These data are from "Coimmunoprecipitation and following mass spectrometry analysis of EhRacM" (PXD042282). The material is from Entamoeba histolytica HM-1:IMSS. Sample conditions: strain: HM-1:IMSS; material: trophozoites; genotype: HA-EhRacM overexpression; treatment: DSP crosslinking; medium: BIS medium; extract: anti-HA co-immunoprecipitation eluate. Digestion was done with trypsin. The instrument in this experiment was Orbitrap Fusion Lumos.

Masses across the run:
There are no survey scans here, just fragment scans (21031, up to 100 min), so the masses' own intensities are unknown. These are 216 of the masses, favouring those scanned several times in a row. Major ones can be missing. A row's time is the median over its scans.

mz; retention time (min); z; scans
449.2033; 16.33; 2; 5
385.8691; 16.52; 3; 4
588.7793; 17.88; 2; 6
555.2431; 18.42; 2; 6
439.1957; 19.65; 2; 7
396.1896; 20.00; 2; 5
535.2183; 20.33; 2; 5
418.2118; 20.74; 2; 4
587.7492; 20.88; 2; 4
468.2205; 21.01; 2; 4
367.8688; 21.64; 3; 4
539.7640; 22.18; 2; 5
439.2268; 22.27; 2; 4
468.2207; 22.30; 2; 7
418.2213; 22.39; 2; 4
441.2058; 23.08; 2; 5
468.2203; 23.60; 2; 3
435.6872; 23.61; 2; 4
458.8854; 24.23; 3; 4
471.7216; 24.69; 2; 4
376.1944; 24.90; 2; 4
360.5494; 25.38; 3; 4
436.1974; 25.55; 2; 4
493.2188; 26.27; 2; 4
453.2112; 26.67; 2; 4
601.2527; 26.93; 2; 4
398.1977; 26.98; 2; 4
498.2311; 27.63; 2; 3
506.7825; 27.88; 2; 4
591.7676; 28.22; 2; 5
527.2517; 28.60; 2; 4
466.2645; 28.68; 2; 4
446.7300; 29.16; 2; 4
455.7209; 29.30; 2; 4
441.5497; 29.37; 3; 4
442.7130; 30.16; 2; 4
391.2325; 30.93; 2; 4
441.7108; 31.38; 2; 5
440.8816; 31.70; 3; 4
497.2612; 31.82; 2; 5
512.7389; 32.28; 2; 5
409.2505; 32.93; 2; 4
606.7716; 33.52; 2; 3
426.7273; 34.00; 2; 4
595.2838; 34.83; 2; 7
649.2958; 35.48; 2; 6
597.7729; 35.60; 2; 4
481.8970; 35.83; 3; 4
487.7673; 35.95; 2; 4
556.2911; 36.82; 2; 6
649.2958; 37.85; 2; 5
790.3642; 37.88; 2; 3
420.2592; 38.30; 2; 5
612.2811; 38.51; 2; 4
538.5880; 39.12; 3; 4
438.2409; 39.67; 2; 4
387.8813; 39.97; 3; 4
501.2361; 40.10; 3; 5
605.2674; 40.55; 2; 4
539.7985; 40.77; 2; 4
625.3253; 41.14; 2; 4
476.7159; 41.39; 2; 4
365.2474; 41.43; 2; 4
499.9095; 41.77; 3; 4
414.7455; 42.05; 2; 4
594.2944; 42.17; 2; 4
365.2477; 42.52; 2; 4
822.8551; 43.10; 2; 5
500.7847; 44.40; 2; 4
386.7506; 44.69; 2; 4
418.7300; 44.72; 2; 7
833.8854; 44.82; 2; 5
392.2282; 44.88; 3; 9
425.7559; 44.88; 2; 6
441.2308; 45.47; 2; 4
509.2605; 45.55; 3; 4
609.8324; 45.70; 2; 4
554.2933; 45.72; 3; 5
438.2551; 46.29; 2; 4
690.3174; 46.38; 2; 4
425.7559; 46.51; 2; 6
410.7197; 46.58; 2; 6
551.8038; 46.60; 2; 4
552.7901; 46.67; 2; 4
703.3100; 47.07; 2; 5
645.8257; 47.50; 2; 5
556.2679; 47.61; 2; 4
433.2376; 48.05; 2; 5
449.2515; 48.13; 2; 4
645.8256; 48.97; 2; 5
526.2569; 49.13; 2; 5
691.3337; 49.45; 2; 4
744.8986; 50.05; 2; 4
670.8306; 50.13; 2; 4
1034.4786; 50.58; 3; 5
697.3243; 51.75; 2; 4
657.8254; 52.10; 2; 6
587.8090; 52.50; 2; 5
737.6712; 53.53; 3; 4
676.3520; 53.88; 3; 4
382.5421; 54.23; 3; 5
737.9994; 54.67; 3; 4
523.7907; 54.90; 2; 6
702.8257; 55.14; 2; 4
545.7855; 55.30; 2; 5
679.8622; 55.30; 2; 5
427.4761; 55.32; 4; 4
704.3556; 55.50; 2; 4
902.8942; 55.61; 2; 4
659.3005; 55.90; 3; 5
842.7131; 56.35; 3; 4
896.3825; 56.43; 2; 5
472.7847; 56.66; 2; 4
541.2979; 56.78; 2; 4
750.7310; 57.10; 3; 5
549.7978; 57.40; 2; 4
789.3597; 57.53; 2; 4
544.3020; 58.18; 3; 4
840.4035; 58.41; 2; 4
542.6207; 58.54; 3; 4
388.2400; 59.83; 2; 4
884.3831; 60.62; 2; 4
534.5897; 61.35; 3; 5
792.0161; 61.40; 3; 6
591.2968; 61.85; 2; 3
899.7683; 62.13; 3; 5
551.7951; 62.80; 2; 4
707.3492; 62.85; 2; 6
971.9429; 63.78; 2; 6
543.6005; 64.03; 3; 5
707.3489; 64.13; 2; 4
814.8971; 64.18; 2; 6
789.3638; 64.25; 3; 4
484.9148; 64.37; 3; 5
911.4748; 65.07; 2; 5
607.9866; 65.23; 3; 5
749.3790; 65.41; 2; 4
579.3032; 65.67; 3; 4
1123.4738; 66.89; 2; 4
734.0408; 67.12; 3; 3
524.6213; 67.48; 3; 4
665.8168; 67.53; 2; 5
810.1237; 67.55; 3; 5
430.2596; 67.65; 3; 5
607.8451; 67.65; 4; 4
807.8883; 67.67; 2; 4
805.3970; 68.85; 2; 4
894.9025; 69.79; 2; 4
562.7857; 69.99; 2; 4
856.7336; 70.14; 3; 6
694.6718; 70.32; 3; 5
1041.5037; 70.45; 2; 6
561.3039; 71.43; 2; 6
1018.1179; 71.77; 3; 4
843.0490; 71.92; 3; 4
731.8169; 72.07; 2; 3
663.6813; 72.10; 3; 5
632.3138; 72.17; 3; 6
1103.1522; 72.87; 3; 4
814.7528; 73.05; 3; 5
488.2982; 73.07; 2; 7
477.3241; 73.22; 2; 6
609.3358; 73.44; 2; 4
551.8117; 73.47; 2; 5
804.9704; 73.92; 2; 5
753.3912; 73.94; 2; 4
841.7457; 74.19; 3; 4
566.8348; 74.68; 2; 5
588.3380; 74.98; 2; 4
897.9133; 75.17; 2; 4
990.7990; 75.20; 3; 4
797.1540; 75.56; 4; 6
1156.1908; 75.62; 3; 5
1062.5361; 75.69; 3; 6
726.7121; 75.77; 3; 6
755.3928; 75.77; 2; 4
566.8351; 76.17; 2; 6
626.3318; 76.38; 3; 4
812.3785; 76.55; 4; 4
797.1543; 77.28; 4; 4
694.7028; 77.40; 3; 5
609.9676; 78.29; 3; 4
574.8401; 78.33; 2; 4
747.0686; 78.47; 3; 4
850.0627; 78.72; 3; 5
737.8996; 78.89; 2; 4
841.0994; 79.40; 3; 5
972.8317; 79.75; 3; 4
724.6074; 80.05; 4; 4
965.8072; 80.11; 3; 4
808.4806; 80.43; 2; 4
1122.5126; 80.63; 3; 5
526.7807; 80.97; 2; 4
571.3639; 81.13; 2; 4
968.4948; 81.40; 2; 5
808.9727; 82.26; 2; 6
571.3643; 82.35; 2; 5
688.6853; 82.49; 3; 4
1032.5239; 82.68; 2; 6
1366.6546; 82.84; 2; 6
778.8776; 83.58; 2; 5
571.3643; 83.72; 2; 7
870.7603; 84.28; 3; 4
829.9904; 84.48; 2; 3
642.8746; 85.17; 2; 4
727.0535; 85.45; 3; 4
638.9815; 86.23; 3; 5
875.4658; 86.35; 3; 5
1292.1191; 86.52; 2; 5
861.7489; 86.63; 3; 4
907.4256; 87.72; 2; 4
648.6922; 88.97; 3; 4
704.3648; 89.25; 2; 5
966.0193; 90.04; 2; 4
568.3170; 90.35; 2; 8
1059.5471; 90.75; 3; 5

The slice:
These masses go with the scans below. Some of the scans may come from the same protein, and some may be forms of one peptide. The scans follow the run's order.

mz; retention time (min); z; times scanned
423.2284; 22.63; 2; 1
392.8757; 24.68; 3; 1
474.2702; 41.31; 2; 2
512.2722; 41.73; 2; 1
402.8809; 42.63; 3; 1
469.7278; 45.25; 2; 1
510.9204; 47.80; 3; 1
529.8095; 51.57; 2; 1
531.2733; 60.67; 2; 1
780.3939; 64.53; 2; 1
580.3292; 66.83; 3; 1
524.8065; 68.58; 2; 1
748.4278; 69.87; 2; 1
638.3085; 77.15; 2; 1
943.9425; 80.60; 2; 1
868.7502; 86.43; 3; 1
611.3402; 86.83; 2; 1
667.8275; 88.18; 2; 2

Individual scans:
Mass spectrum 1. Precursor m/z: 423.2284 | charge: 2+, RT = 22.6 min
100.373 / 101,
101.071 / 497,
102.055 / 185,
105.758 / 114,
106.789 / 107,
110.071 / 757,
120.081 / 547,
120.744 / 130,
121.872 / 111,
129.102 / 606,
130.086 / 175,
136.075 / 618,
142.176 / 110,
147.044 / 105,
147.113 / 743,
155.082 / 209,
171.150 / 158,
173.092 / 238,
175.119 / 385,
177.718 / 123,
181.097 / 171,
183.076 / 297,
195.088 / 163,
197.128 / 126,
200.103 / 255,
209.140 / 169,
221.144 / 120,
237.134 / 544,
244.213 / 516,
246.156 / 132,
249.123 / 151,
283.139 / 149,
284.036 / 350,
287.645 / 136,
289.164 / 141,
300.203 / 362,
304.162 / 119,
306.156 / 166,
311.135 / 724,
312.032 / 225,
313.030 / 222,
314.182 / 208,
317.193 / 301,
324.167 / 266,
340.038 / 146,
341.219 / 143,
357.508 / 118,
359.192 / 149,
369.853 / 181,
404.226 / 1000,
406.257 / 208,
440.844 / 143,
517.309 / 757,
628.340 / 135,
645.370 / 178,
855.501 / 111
Fragment matches:
mz,ion
175.119,y1
246.156,y2
317.193,y3
404.226,y4
517.309,y5
645.370,y6
628.340,y6-NH3
314.182,y6-H2O²⁺
183.076,b2-H2O
311.135,b3-H2O
102.055,a1
173.092,a2
101.071,Q immonium
Candidate peptides:
1. EAQLSAAR, probability 99%
Source protein: Ribosome biogenesis protein, putative (EHI_175090, C4LZN4)

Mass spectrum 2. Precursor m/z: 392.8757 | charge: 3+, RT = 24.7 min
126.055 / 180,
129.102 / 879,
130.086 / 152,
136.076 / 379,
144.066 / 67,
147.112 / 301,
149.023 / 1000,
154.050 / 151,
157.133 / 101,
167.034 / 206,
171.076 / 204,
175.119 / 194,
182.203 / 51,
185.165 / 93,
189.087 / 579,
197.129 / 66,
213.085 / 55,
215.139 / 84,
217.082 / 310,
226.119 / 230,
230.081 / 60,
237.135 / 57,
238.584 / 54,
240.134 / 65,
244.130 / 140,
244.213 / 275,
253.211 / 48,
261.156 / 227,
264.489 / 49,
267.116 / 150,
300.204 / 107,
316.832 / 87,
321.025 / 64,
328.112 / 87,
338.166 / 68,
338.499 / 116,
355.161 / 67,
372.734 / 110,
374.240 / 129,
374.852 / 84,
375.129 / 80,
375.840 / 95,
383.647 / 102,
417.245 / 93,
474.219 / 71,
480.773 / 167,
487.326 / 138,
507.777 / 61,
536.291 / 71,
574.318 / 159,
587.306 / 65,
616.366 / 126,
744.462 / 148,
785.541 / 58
Fragment matches:
mz,ion
147.112,y1
261.156,y2
374.240,y3
487.326,y4
616.366,y5
744.462,y6
372.734,y6²⁺
480.773,y8²⁺
217.082,b2
129.102,y1-H2O
130.086,y1-NH3
244.130,y2-NH3
536.291,y9-H2O²⁺
189.087,a2
474.219,ETDK internal
Candidate peptides:
1. SETDKEIINK, probability 99%
Source protein: Thioredoxin (EHI_017000, C4MAK2)

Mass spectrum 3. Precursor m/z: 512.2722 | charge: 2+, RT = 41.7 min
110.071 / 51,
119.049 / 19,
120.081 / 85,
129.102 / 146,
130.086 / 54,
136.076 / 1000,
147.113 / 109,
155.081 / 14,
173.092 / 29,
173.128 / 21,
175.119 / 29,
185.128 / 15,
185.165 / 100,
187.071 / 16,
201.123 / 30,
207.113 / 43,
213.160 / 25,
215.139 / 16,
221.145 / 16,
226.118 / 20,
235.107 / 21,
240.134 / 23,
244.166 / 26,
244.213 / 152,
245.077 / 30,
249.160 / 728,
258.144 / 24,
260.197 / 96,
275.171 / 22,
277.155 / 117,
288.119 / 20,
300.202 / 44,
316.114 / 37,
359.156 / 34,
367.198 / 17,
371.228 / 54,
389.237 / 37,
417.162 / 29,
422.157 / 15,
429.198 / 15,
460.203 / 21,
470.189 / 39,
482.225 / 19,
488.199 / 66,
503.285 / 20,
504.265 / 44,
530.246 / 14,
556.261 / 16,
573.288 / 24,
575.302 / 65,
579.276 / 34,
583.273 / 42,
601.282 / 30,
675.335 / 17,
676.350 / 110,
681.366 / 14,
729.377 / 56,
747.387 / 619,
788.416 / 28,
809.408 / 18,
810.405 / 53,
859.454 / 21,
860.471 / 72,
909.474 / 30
Fragment matches:
mz,ion
147.113,y1
260.197,y2
389.237,y3
504.265,y4
575.302,y5
676.350,y6
747.387,y7
860.471,y8
277.155,b2
129.102,y1-H2O
130.086,y1-NH3
371.228,y3-H2O
729.377,y7-H2O
249.160,a2
155.081,AT-H2O internal
173.092,AT internal
185.128,IA internal
187.071,AD internal
245.077,DE internal
288.119,TAD internal
316.114,ADE internal
359.156,ATAD internal
417.162,TADE internal
429.198,ADEL internal
136.076,Y immonium
Candidate peptides:
1. YIATADELK, probability 99%
Source protein: Thioredoxin (EHI_017000, C4MAK2)

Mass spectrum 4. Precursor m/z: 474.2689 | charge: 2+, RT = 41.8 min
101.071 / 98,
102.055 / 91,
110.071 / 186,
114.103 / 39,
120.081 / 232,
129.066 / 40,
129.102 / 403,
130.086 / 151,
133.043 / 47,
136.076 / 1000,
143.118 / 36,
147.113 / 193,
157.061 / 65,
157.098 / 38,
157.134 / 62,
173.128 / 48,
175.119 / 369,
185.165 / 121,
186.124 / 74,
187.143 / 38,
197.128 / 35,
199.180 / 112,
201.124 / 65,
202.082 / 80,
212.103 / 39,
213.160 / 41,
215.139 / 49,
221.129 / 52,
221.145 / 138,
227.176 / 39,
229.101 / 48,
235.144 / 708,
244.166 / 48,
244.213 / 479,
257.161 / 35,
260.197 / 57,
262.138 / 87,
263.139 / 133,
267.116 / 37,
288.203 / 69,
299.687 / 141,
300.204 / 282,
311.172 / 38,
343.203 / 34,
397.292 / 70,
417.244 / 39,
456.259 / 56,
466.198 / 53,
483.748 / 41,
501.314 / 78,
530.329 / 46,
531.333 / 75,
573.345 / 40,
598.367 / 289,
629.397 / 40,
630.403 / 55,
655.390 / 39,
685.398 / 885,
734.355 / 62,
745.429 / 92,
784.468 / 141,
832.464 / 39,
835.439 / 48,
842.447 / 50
Fragment matches:
mz,ion
175.119,y1
288.203,y2
501.314,y4
598.367,y5
299.687,y5²⁺
685.398,y6
343.203,y6²⁺
784.468,y7
263.139,b2
235.144,a2
185.165,VI-CO internal
212.103,PN internal
213.160,VI internal
311.172,PNV internal
136.076,Y immonium
Candidate peptides:
1. YVSPNVIR, probability 99%
Source protein: Ribosome biogenesis protein, putative (EHI_175090, C4LZN4)

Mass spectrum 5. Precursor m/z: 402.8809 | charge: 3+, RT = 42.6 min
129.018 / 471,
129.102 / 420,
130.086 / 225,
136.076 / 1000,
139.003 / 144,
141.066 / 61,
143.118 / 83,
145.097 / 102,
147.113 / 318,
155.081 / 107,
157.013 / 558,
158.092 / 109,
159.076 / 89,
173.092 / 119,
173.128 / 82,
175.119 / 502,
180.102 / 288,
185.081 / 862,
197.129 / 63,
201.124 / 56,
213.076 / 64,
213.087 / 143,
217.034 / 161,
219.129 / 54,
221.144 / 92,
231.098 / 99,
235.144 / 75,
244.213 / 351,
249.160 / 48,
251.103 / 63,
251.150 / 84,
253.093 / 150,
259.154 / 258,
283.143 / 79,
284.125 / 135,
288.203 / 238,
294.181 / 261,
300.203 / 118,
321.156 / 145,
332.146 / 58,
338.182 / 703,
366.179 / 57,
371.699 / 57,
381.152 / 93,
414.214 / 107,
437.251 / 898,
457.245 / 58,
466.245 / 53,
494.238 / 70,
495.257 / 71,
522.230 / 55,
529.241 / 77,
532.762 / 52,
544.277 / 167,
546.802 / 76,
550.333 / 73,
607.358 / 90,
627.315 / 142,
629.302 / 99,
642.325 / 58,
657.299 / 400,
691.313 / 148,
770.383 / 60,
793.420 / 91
Fragment matches:
mz,ion
175.119,y1
338.182,y2
437.251,y3
219.129,y3²⁺
550.333,y4
607.358,y5
793.420,y7
414.214,b3
529.241,b4
657.299,b6
770.383,b7
158.092,y1-NH3
321.156,y2-NH3
249.160,a2
629.302,a6
366.179,LHD internal
381.152,HDAG internal
136.076,Y immonium
Candidate peptides:
1. YLHDAGIVYR, probability 99%
Source protein: non-specific serine/threonine protein kinase (EHI_138540, A0A8U0WPI4)

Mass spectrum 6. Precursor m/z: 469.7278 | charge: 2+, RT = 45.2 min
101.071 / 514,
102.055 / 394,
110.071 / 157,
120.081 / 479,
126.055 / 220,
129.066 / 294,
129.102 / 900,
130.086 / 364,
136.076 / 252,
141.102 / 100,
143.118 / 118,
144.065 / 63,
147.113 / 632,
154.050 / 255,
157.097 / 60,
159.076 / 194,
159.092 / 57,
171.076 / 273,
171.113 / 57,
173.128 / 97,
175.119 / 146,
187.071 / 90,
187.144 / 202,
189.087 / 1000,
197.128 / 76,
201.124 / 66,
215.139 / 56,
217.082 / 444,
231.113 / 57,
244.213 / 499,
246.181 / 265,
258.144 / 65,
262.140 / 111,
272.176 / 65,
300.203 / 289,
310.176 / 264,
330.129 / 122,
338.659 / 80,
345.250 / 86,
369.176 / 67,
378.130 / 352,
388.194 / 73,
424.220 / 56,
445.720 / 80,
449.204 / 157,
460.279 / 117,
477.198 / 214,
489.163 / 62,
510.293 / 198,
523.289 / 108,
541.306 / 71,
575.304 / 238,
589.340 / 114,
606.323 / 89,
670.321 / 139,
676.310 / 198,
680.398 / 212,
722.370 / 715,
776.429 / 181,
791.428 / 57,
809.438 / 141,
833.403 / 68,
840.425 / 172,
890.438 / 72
Fragment matches:
mz,ion
147.113,y1
246.181,y2
345.250,y3
460.279,y4
575.304,y5
722.370,y6
217.082,b2
129.102,y1-H2O
130.086,y1-NH3
833.403,y7-H2O
189.087,a2
330.129,DDV internal
378.130,FDD internal
477.198,FDDV internal
102.055,E immonium
120.081,F immonium
Candidate peptides:
1. SEFDDVVK, probability 99%
Source protein: Thioredoxin (EHI_017000, C4MAK2)

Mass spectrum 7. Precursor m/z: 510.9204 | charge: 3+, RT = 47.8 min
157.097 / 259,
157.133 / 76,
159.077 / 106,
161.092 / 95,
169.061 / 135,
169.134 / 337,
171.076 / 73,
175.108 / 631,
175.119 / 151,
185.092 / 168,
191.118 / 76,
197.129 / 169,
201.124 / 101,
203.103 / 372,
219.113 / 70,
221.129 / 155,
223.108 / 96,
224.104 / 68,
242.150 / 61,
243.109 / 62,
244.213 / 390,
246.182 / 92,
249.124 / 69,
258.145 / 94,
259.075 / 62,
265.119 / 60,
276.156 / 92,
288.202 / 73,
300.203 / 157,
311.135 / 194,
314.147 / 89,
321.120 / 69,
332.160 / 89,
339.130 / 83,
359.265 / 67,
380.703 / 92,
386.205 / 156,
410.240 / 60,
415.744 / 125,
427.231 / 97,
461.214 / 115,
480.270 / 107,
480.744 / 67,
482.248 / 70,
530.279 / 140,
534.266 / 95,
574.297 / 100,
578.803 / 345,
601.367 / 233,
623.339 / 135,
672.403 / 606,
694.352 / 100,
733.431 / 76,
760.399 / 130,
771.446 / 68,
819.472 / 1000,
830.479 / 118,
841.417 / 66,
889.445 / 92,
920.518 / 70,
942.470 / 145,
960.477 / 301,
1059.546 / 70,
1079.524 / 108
Fragment matches:
mz,ion
276.156,y2
623.339,y5
760.399,y6
380.703,y6²⁺
889.445,y7
960.477,y8
480.744,y8²⁺
1059.546,y9
530.279,y9²⁺
578.803,y10²⁺
258.145,y2-H2O
942.470,y8-H2O
169.061,b2-H2O
159.077,a2
Candidate peptides:
1. EGTSPVAEHISFEK, probability 99%
Source protein: Thioredoxin (EHI_017000, C4MAK2)

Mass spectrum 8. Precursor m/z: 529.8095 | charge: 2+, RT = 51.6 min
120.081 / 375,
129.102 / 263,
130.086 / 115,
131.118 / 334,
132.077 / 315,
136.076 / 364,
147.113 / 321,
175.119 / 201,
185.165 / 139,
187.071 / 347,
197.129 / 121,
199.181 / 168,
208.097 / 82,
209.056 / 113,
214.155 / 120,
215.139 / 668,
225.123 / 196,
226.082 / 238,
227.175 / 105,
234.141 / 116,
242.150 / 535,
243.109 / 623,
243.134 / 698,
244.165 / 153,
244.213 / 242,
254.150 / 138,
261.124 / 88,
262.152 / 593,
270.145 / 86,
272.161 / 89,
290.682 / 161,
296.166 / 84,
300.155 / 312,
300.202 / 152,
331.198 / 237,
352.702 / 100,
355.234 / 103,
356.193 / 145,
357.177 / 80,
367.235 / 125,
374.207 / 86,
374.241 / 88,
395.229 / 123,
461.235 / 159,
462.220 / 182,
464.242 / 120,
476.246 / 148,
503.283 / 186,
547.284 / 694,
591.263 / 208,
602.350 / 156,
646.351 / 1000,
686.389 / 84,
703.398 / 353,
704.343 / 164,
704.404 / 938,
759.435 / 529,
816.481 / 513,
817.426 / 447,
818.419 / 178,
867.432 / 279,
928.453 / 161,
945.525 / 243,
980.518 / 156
Fragment matches:
mz,ion
147.113,y1
374.241,y3
503.283,y4
602.350,y5
703.398,y6
816.481,y7
945.525,y8
243.134,b2
129.102,y1-H2O
130.086,y1-NH3
225.123,b2-H2O
215.139,a2
357.177,VEQ internal
Candidate peptides:
1. IELTVEQVK, probability 99%
Source protein: Thioredoxin (EHI_017000, C4MAK2)

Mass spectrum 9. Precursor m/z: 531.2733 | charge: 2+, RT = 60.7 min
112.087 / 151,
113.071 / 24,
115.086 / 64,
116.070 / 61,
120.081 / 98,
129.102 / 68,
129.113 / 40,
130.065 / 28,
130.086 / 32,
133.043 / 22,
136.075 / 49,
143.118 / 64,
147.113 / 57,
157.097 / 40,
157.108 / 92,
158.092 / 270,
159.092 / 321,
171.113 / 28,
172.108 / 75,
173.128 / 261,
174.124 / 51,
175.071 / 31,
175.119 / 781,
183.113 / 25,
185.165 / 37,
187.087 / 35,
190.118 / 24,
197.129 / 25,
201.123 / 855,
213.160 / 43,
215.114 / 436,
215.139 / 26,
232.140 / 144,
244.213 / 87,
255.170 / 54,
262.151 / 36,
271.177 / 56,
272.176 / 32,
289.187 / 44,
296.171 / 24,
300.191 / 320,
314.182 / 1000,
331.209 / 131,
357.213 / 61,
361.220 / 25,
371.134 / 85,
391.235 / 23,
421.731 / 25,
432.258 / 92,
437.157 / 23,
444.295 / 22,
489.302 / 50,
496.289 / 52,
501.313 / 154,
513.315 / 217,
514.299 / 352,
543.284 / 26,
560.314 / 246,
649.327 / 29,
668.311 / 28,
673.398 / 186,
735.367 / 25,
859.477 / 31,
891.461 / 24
Fragment matches:
mz,ion
175.119,y1
262.151,y2
361.220,y3
432.258,y4
560.314,y5
673.398,y6
859.477,y7
157.108,y1-H2O
158.092,y1-NH3
543.284,y5-NH3
421.731,y7-NH3²⁺
371.134,b3-H2O
175.071,a2
112.087,R-NH3 immonium
129.113,R immonium
159.092,W immonium
Candidate peptides:
1. DSWIQAVSR, probability 99%
Source protein: non-specific serine/threonine protein kinase (EHI_138540, A0A8U0WPI4)

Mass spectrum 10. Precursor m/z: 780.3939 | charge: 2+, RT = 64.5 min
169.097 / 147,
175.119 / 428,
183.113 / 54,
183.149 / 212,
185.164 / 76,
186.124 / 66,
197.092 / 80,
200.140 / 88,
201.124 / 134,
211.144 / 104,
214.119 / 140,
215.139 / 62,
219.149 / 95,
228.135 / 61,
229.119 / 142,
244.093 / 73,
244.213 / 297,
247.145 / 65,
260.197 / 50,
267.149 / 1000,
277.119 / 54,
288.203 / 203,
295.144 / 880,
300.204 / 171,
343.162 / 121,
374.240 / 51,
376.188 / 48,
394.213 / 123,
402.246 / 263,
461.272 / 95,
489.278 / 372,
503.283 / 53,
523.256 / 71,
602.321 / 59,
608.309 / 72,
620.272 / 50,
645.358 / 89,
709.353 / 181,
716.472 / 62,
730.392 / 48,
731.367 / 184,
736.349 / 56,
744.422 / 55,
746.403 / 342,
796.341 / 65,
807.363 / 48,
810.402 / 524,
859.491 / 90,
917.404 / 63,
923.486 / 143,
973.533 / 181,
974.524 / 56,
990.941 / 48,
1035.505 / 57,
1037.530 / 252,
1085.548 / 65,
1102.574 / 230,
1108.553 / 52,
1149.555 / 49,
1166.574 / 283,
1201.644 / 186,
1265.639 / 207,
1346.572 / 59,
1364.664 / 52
Fragment matches:
mz,ion
260.197,y2
374.240,y3
461.272,y4
608.309,y5
709.353,y6
810.402,y7
923.486,y8
1037.530,y9
1166.574,y10
1265.639,y11
295.144,b2
394.213,b3
523.256,b4
645.358,y6-CH4SO
746.403,y7-CH4SO
859.491,y8-CH4SO
973.533,y9-CH4SO
1102.574,y10-CH4SO
1149.555,y10-NH3
1201.644,y11-CH4SO
620.272,b5-NH3
267.149,a2
200.140,NI-CO internal
201.124,VE-CO internal
215.139,IT internal
219.149,FV-CO internal
228.135,NI internal
229.119,VE internal
244.093,EN internal
247.145,FV internal
343.162,VEN internal
376.188,FVE internal
Candidate peptides:
1. FFVENITTM(+15.99)SNLK, probability 99%
Source protein: Ribosome biogenesis protein, putative (EHI_175090, C4LZN4)

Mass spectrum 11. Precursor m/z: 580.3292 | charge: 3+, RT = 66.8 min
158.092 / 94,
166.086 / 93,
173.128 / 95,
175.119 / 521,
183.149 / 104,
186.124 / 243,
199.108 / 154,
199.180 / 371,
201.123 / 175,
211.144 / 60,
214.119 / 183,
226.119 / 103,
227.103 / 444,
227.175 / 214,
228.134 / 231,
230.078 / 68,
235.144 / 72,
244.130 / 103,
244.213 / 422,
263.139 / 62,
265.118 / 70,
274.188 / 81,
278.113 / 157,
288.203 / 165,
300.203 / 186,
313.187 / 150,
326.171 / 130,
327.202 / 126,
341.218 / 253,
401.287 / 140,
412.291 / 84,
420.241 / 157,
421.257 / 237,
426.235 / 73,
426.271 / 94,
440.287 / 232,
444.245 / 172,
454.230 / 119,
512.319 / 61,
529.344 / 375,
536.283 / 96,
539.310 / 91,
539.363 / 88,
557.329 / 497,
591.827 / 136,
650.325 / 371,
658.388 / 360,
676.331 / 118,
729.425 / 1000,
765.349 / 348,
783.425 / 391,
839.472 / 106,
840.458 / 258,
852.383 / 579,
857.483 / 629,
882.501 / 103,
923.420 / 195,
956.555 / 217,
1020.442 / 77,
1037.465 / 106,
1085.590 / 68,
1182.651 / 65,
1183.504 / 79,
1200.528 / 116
Fragment matches:
mz,ion
175.119,y1
288.203,y2
401.287,y3
529.344,y4
658.388,y5
729.425,y6
857.483,y7
956.555,y8
1085.590,y9
1182.651,y10
591.827,y10²⁺
244.130,b2
444.245,b4
557.329,b5
783.425,b7
882.501,b8
158.092,y1-NH3
512.319,y4-NH3
839.472,y7-H2O
840.458,y7-NH3
420.241,y7-H2O²⁺
226.119,b2-H2O
227.103,b2-NH3
426.235,b4-H2O
173.128,TV-CO internal
183.149,IP-CO internal
201.123,TV internal
211.144,IP internal
228.134,VQ internal
326.171,PEV internal
454.230,PEVQ internal
Candidate peptides:
1. DKTVIPEVQAEQLLR, probability 99%
Source protein: Thioredoxin (EHI_017000, C4MAK2)
Further peaks fit a co-eluting peptide: ILNVVYNASDNDFVR/3 at m/z 580.30, with b2 227.175, y2 274.188, b3 341.218, y3 421.257, b4 440.287, y4 536.283, y5 650.325, y6 765.349, y7 852.383, y8 923.420, y9 1037.465, y10 1200.528

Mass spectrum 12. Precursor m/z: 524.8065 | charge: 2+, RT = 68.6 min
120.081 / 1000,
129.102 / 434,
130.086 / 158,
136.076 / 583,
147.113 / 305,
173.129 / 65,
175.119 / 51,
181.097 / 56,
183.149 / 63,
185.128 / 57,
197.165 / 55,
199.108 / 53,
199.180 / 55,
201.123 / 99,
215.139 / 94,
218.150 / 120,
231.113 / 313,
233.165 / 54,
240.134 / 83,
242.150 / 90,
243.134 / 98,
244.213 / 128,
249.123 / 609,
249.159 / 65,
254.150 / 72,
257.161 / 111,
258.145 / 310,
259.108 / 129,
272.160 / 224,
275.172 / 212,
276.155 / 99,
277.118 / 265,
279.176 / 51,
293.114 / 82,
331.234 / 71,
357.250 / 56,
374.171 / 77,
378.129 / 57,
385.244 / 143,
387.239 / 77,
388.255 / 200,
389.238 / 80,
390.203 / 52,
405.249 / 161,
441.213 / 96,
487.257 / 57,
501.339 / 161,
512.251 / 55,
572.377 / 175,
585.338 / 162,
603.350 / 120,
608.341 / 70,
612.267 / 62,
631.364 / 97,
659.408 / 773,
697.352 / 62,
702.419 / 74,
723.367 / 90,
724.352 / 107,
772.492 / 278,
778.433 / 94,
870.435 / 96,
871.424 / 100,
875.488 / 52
Fragment matches:
mz,ion
147.113,y1
275.172,y2
388.255,y3
501.339,y4
572.377,y5
659.408,y6
772.492,y7
277.118,b2
390.203,b3
129.102,y1-H2O
130.086,y1-NH3
257.161,y2-H2O
258.145,y2-NH3
259.108,b2-H2O
249.123,a2
173.129,IS-CO internal
185.128,AL internal
201.123,IS internal
242.150,LQ internal
254.150,ISA-H2O internal
272.160,ISA internal
385.244,ISAL internal
120.081,F immonium
Candidate peptides:
1. EFISALLQK, probability 99%
Source protein: non-specific serine/threonine protein kinase (EHI_138540, A0A8U0WPI4)

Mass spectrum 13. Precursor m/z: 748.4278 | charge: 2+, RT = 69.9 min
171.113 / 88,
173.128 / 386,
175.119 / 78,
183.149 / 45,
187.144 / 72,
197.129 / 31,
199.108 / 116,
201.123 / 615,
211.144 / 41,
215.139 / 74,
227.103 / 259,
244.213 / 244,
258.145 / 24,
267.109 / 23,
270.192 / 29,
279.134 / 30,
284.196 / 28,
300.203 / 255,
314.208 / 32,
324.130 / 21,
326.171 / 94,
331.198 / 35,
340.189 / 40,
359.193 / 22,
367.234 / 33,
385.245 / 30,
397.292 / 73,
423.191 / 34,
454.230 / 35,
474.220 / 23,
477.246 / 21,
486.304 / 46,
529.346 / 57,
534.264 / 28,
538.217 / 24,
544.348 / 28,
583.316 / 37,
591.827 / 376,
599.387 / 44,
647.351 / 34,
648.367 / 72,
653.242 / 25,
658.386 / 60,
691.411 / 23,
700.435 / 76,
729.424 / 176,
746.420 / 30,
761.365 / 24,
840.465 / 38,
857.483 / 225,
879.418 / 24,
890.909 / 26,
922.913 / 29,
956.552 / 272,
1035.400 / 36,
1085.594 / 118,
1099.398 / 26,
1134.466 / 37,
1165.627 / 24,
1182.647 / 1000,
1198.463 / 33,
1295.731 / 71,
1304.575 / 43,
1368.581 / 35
Against scan 11, the neutral mass is about 243.12 Da lighter. Shared peaks include that scan's y4, y5, y6, y7, y8, y9, y10 and y10²⁺. Shifted by that mass: scan 11's b4 to 201.123 (b2 here), b5 to 314.208 (b3 here).
Fragment matches:
mz,ion
175.119,y1
529.346,y4
658.386,y5
729.424,y6
857.483,y7
956.552,y8
1085.594,y9
1182.647,y10
591.827,y10²⁺
1295.731,y11
648.367,y11²⁺
201.123,b2
314.208,b3
270.192,y2-H2O
840.465,y7-NH3
1165.627,y10-NH3
583.316,y10-NH3²⁺
173.128,a2
183.149,IP-CO internal
199.108,PE-CO internal
211.144,IP internal
227.103,PE internal
326.171,PEV internal
340.189,IPE internal
454.230,PEVQ internal
Candidate peptides:
1. TVIPEVQAEQLLR, probability 99%
Source protein: Thioredoxin (EHI_017000, C4MAK2)

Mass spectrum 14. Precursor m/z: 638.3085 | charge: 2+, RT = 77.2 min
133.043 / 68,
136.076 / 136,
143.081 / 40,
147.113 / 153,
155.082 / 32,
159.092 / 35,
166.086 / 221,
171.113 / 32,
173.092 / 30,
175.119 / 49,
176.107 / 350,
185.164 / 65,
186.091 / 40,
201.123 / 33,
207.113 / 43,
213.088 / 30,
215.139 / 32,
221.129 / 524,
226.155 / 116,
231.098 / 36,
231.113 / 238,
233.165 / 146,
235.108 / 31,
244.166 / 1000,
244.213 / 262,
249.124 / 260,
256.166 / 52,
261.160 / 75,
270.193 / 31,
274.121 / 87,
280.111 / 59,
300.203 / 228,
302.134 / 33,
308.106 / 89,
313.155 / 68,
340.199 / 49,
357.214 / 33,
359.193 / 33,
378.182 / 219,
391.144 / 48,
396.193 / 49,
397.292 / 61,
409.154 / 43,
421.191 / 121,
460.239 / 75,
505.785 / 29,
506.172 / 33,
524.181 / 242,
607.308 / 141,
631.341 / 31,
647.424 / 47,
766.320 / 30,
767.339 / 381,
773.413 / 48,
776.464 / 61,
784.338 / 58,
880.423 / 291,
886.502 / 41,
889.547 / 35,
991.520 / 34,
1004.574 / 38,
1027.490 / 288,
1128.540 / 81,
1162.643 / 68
Fragment matches:
mz,ion
147.113,y1
244.166,y2
359.193,y3
460.239,y4
607.308,y5
767.339,y6
880.423,y7
1027.490,y8
1128.540,y9
249.124,b2
396.193,b3
226.155,y2-H2O
231.113,b2-H2O
378.182,b3-H2O
221.129,a2
213.088,DP internal
233.165,FL-CO internal
261.160,FL internal
274.121,LC(+57.02) internal
280.111,C(+57.02)F-CO internal
308.106,C(+57.02)F internal
391.144,C(+57.02)FT-H2O internal
409.154,C(+57.02)FT internal
421.191,FLC(+57.02) internal
524.181,C(+57.02)FTD internal
133.043,C(cam) immonium
Candidate peptides:
1. FTFLC(+57.02)FTDPK, probability 99%
Source protein: Thioredoxin (EHI_017000, C4MAK2)

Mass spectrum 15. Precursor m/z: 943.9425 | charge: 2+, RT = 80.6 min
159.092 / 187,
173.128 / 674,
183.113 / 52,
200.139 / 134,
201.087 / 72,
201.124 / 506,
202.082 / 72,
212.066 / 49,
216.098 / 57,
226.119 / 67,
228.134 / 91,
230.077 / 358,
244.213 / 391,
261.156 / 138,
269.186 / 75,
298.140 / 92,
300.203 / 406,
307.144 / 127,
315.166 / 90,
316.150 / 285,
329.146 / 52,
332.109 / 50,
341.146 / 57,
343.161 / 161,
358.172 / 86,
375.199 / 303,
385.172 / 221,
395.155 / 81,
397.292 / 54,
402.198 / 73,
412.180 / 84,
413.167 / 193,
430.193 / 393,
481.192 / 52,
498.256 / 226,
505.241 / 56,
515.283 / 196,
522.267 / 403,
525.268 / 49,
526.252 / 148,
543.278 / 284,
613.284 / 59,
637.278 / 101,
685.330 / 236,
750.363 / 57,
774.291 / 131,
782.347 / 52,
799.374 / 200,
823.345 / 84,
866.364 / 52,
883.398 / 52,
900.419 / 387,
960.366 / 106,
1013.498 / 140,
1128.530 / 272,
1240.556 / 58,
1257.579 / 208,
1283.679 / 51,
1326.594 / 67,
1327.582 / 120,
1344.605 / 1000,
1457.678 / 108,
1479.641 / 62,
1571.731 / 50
Fragment matches:
mz,ion
261.156,y2
375.199,y3
522.267,y4
685.330,y5
799.374,y6
900.419,y7
1013.498,y8
1128.530,y9
1257.579,y10
1344.605,y11
1457.678,y12
1571.731,y13
201.124,b2
316.150,b3
430.193,b4
543.278,b5
358.172,y3-NH3
505.241,y4-NH3
782.347,y6-NH3
883.398,y7-NH3
498.256,y8-H2O²⁺
1240.556,y10-NH3
1326.594,y11-H2O
1327.582,y11-NH3
183.113,b2-H2O
298.140,b3-H2O
412.180,b4-H2O
413.167,b4-NH3
525.268,b5-H2O
526.252,b5-NH3
613.284,b6-NH3
173.128,a2
402.198,a4
515.283,a5
200.139,NI-CO internal
202.082,DN-CO internal
216.098,TN internal
228.134,NI internal
230.077,DN internal
315.166,NIS internal
332.109,SED internal
343.161,LDN internal
Candidate peptides:
1. SLDNISEDITNYFNNK, probability 99%
Source protein: Thioredoxin (EHI_017000, C4MAK2)

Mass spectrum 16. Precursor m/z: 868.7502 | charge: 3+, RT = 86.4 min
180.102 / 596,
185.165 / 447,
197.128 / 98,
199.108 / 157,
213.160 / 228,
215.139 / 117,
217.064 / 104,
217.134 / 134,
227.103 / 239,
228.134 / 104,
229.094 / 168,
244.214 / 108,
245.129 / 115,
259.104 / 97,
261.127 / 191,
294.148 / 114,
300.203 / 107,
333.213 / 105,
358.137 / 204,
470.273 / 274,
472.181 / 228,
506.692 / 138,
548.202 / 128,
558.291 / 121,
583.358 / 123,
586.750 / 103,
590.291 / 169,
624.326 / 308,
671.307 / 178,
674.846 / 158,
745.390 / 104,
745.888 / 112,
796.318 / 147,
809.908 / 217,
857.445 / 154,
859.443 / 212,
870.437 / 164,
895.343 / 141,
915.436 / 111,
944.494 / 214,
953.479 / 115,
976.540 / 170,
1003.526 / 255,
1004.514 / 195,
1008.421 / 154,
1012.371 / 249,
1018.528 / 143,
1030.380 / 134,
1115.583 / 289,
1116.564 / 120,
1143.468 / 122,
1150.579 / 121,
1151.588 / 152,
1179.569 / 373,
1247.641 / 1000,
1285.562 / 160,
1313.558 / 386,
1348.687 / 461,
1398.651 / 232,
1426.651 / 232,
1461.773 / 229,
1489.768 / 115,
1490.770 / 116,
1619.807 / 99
Fragment matches:
mz,ion
333.213,y3
470.273,y4
583.358,y5
1003.526,y8
1150.579,y9
1247.641,y10
624.326,y10²⁺
1348.687,y11
674.846,y11²⁺
1461.773,y12
261.127,b2
548.202,b5
796.318,b7
1030.380,b9
1143.468,b10
197.128,b2-CH4SO
1012.371,b9-H2O
1151.588,y9 isotope
Candidate peptides:
1. LM(+15.99)GDDTFM(+15.99)SLITPFYQELHSVK, probability 99%
Source protein: Thioredoxin (EHI_017000, C4MAK2)

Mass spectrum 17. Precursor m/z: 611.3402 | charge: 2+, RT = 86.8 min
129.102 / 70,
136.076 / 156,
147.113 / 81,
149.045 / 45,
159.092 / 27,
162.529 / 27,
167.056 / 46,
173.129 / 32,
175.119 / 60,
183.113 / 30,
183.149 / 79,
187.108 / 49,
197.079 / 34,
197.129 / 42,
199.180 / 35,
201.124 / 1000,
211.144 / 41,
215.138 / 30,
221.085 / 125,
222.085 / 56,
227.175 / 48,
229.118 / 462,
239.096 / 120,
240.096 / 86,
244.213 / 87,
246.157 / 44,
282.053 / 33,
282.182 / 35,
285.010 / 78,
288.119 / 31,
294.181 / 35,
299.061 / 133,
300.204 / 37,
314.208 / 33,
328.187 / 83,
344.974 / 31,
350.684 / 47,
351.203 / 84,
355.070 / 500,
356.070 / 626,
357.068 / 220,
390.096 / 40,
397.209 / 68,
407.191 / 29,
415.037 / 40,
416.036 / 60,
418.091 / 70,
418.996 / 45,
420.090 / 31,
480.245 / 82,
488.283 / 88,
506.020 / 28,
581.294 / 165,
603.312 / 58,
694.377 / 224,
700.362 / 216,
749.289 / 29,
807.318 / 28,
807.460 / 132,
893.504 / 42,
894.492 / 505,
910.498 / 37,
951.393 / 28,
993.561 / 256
Fragment matches:
mz,ion
147.113,y1
294.181,y2
351.203,y3
480.245,y4
581.294,y5
694.377,y6
807.460,y7
894.492,y8
993.561,y9
229.118,b2
328.187,b3
129.102,y1-H2O
488.283,y9-H2O²⁺
397.209,b4-H2O
201.124,a2
187.108,VS internal
197.129,IT-H2O internal
199.180,II-CO internal
215.138,IT internal
227.175,II internal
288.119,TEG internal
314.208,SII internal
Candidate peptides:
1. DIVSIITEGFK, probability 99%
Source protein: Serine/threonine-protein kinase TOR (EHI_155160, C4LW70)

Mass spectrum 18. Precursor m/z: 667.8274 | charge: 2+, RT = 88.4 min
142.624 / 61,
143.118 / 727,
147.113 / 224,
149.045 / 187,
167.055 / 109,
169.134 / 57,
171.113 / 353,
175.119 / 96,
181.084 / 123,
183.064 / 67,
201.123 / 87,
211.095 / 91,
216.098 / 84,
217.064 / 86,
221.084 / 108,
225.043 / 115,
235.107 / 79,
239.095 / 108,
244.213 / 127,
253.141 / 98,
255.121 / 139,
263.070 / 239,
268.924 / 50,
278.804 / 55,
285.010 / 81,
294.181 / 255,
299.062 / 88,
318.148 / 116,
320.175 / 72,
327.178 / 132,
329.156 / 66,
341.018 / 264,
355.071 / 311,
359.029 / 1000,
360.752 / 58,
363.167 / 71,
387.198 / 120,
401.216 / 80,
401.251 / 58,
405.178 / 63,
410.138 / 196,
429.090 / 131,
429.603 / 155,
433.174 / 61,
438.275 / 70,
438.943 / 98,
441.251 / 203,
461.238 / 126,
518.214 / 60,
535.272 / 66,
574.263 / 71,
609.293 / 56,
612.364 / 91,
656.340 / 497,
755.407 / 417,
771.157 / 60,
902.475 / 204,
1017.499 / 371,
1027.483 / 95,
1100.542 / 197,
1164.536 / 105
Fragment matches:
mz,ion
147.113,y1
294.181,y2
441.251,y3
656.340,y5
755.407,y6
902.475,y7
1017.499,y8
1164.536,y9
171.113,b2
318.148,b3
433.174,b4
1100.542,y9-CH4SO
574.263,y9-NH3²⁺
143.118,a2
405.178,a4
363.167,SQF internal
410.138,M(+15.99)DF internal
Candidate peptides:
1. GIM(+15.99)DFVSQFFK, probability 99%
Source protein: Thioredoxin (EHI_017000, C4MAK2)

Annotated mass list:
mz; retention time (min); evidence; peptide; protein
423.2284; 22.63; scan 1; EAQLSAAR; Ribosome biogenesis protein, putative (C4LZN4)
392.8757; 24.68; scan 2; SETDKEIINK; Thioredoxin (C4MAK2)
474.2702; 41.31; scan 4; YVSPNVIR; Ribosome biogenesis protein, putative (C4LZN4)
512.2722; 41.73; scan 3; YIATADELK; Thioredoxin (C4MAK2)
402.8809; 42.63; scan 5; YLHDAGIVYR; non-specific serine/threonine protein kinase (A0A8U0WPI4)
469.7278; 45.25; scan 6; SEFDDVVK; Thioredoxin (C4MAK2)
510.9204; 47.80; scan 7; EGTSPVAEHISFEK; Thioredoxin (C4MAK2)
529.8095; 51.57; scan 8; IELTVEQVK; Thioredoxin (C4MAK2)
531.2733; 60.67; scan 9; DSWIQAVSR; non-specific serine/threonine protein kinase (A0A8U0WPI4)
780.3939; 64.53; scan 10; FFVENITTM(+15.99)SNLK; Ribosome biogenesis protein, putative (C4LZN4)
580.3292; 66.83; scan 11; DKTVIPEVQAEQLLR; Thioredoxin (C4MAK2)
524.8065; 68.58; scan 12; EFISALLQK; non-specific serine/threonine protein kinase (A0A8U0WPI4)
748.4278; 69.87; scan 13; TVIPEVQAEQLLR; Thioredoxin (C4MAK2)
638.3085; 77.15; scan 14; FTFLC(+57.02)FTDPK; Thioredoxin (C4MAK2)
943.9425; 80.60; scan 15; SLDNISEDITNYFNNK; Thioredoxin (C4MAK2)
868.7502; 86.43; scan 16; LM(+15.99)GDDTFM(+15.99)SLITPFYQELHSVK; Thioredoxin (C4MAK2)
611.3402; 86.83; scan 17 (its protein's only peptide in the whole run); DIVSIITEGFK; Serine/threonine-protein kinase TOR (C4LW70) (rests on one peptide)
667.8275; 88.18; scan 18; GIM(+15.99)DFVSQFFK; Thioredoxin (C4MAK2)

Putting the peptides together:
- Scans 1, 4 and 10: 3 peptides of Ribosome biogenesis protein, putative (EHI_175090, C4LZN4). These scans cover residues 105-117, 227-234 and 240-247 of its 291 residues.
- Scans 2, 3, 6, 7, 8, 11, 13, 14, 15, 16 and 18: 11 peptides of Thioredoxin (EHI_017000, C4MAK2). These scans cover residues 32-41, 112-125, 157-175, 304-319, 329-351, 431-441, 484-492 and 530-551 of its 563 residues.
- Scans 5, 9 and 12: 3 peptides of non-specific serine/threonine protein kinase (EHI_138540, A0A8U0WPI4). These scans cover residues 86-94, 261-270 and 375-383 of its 466 residues.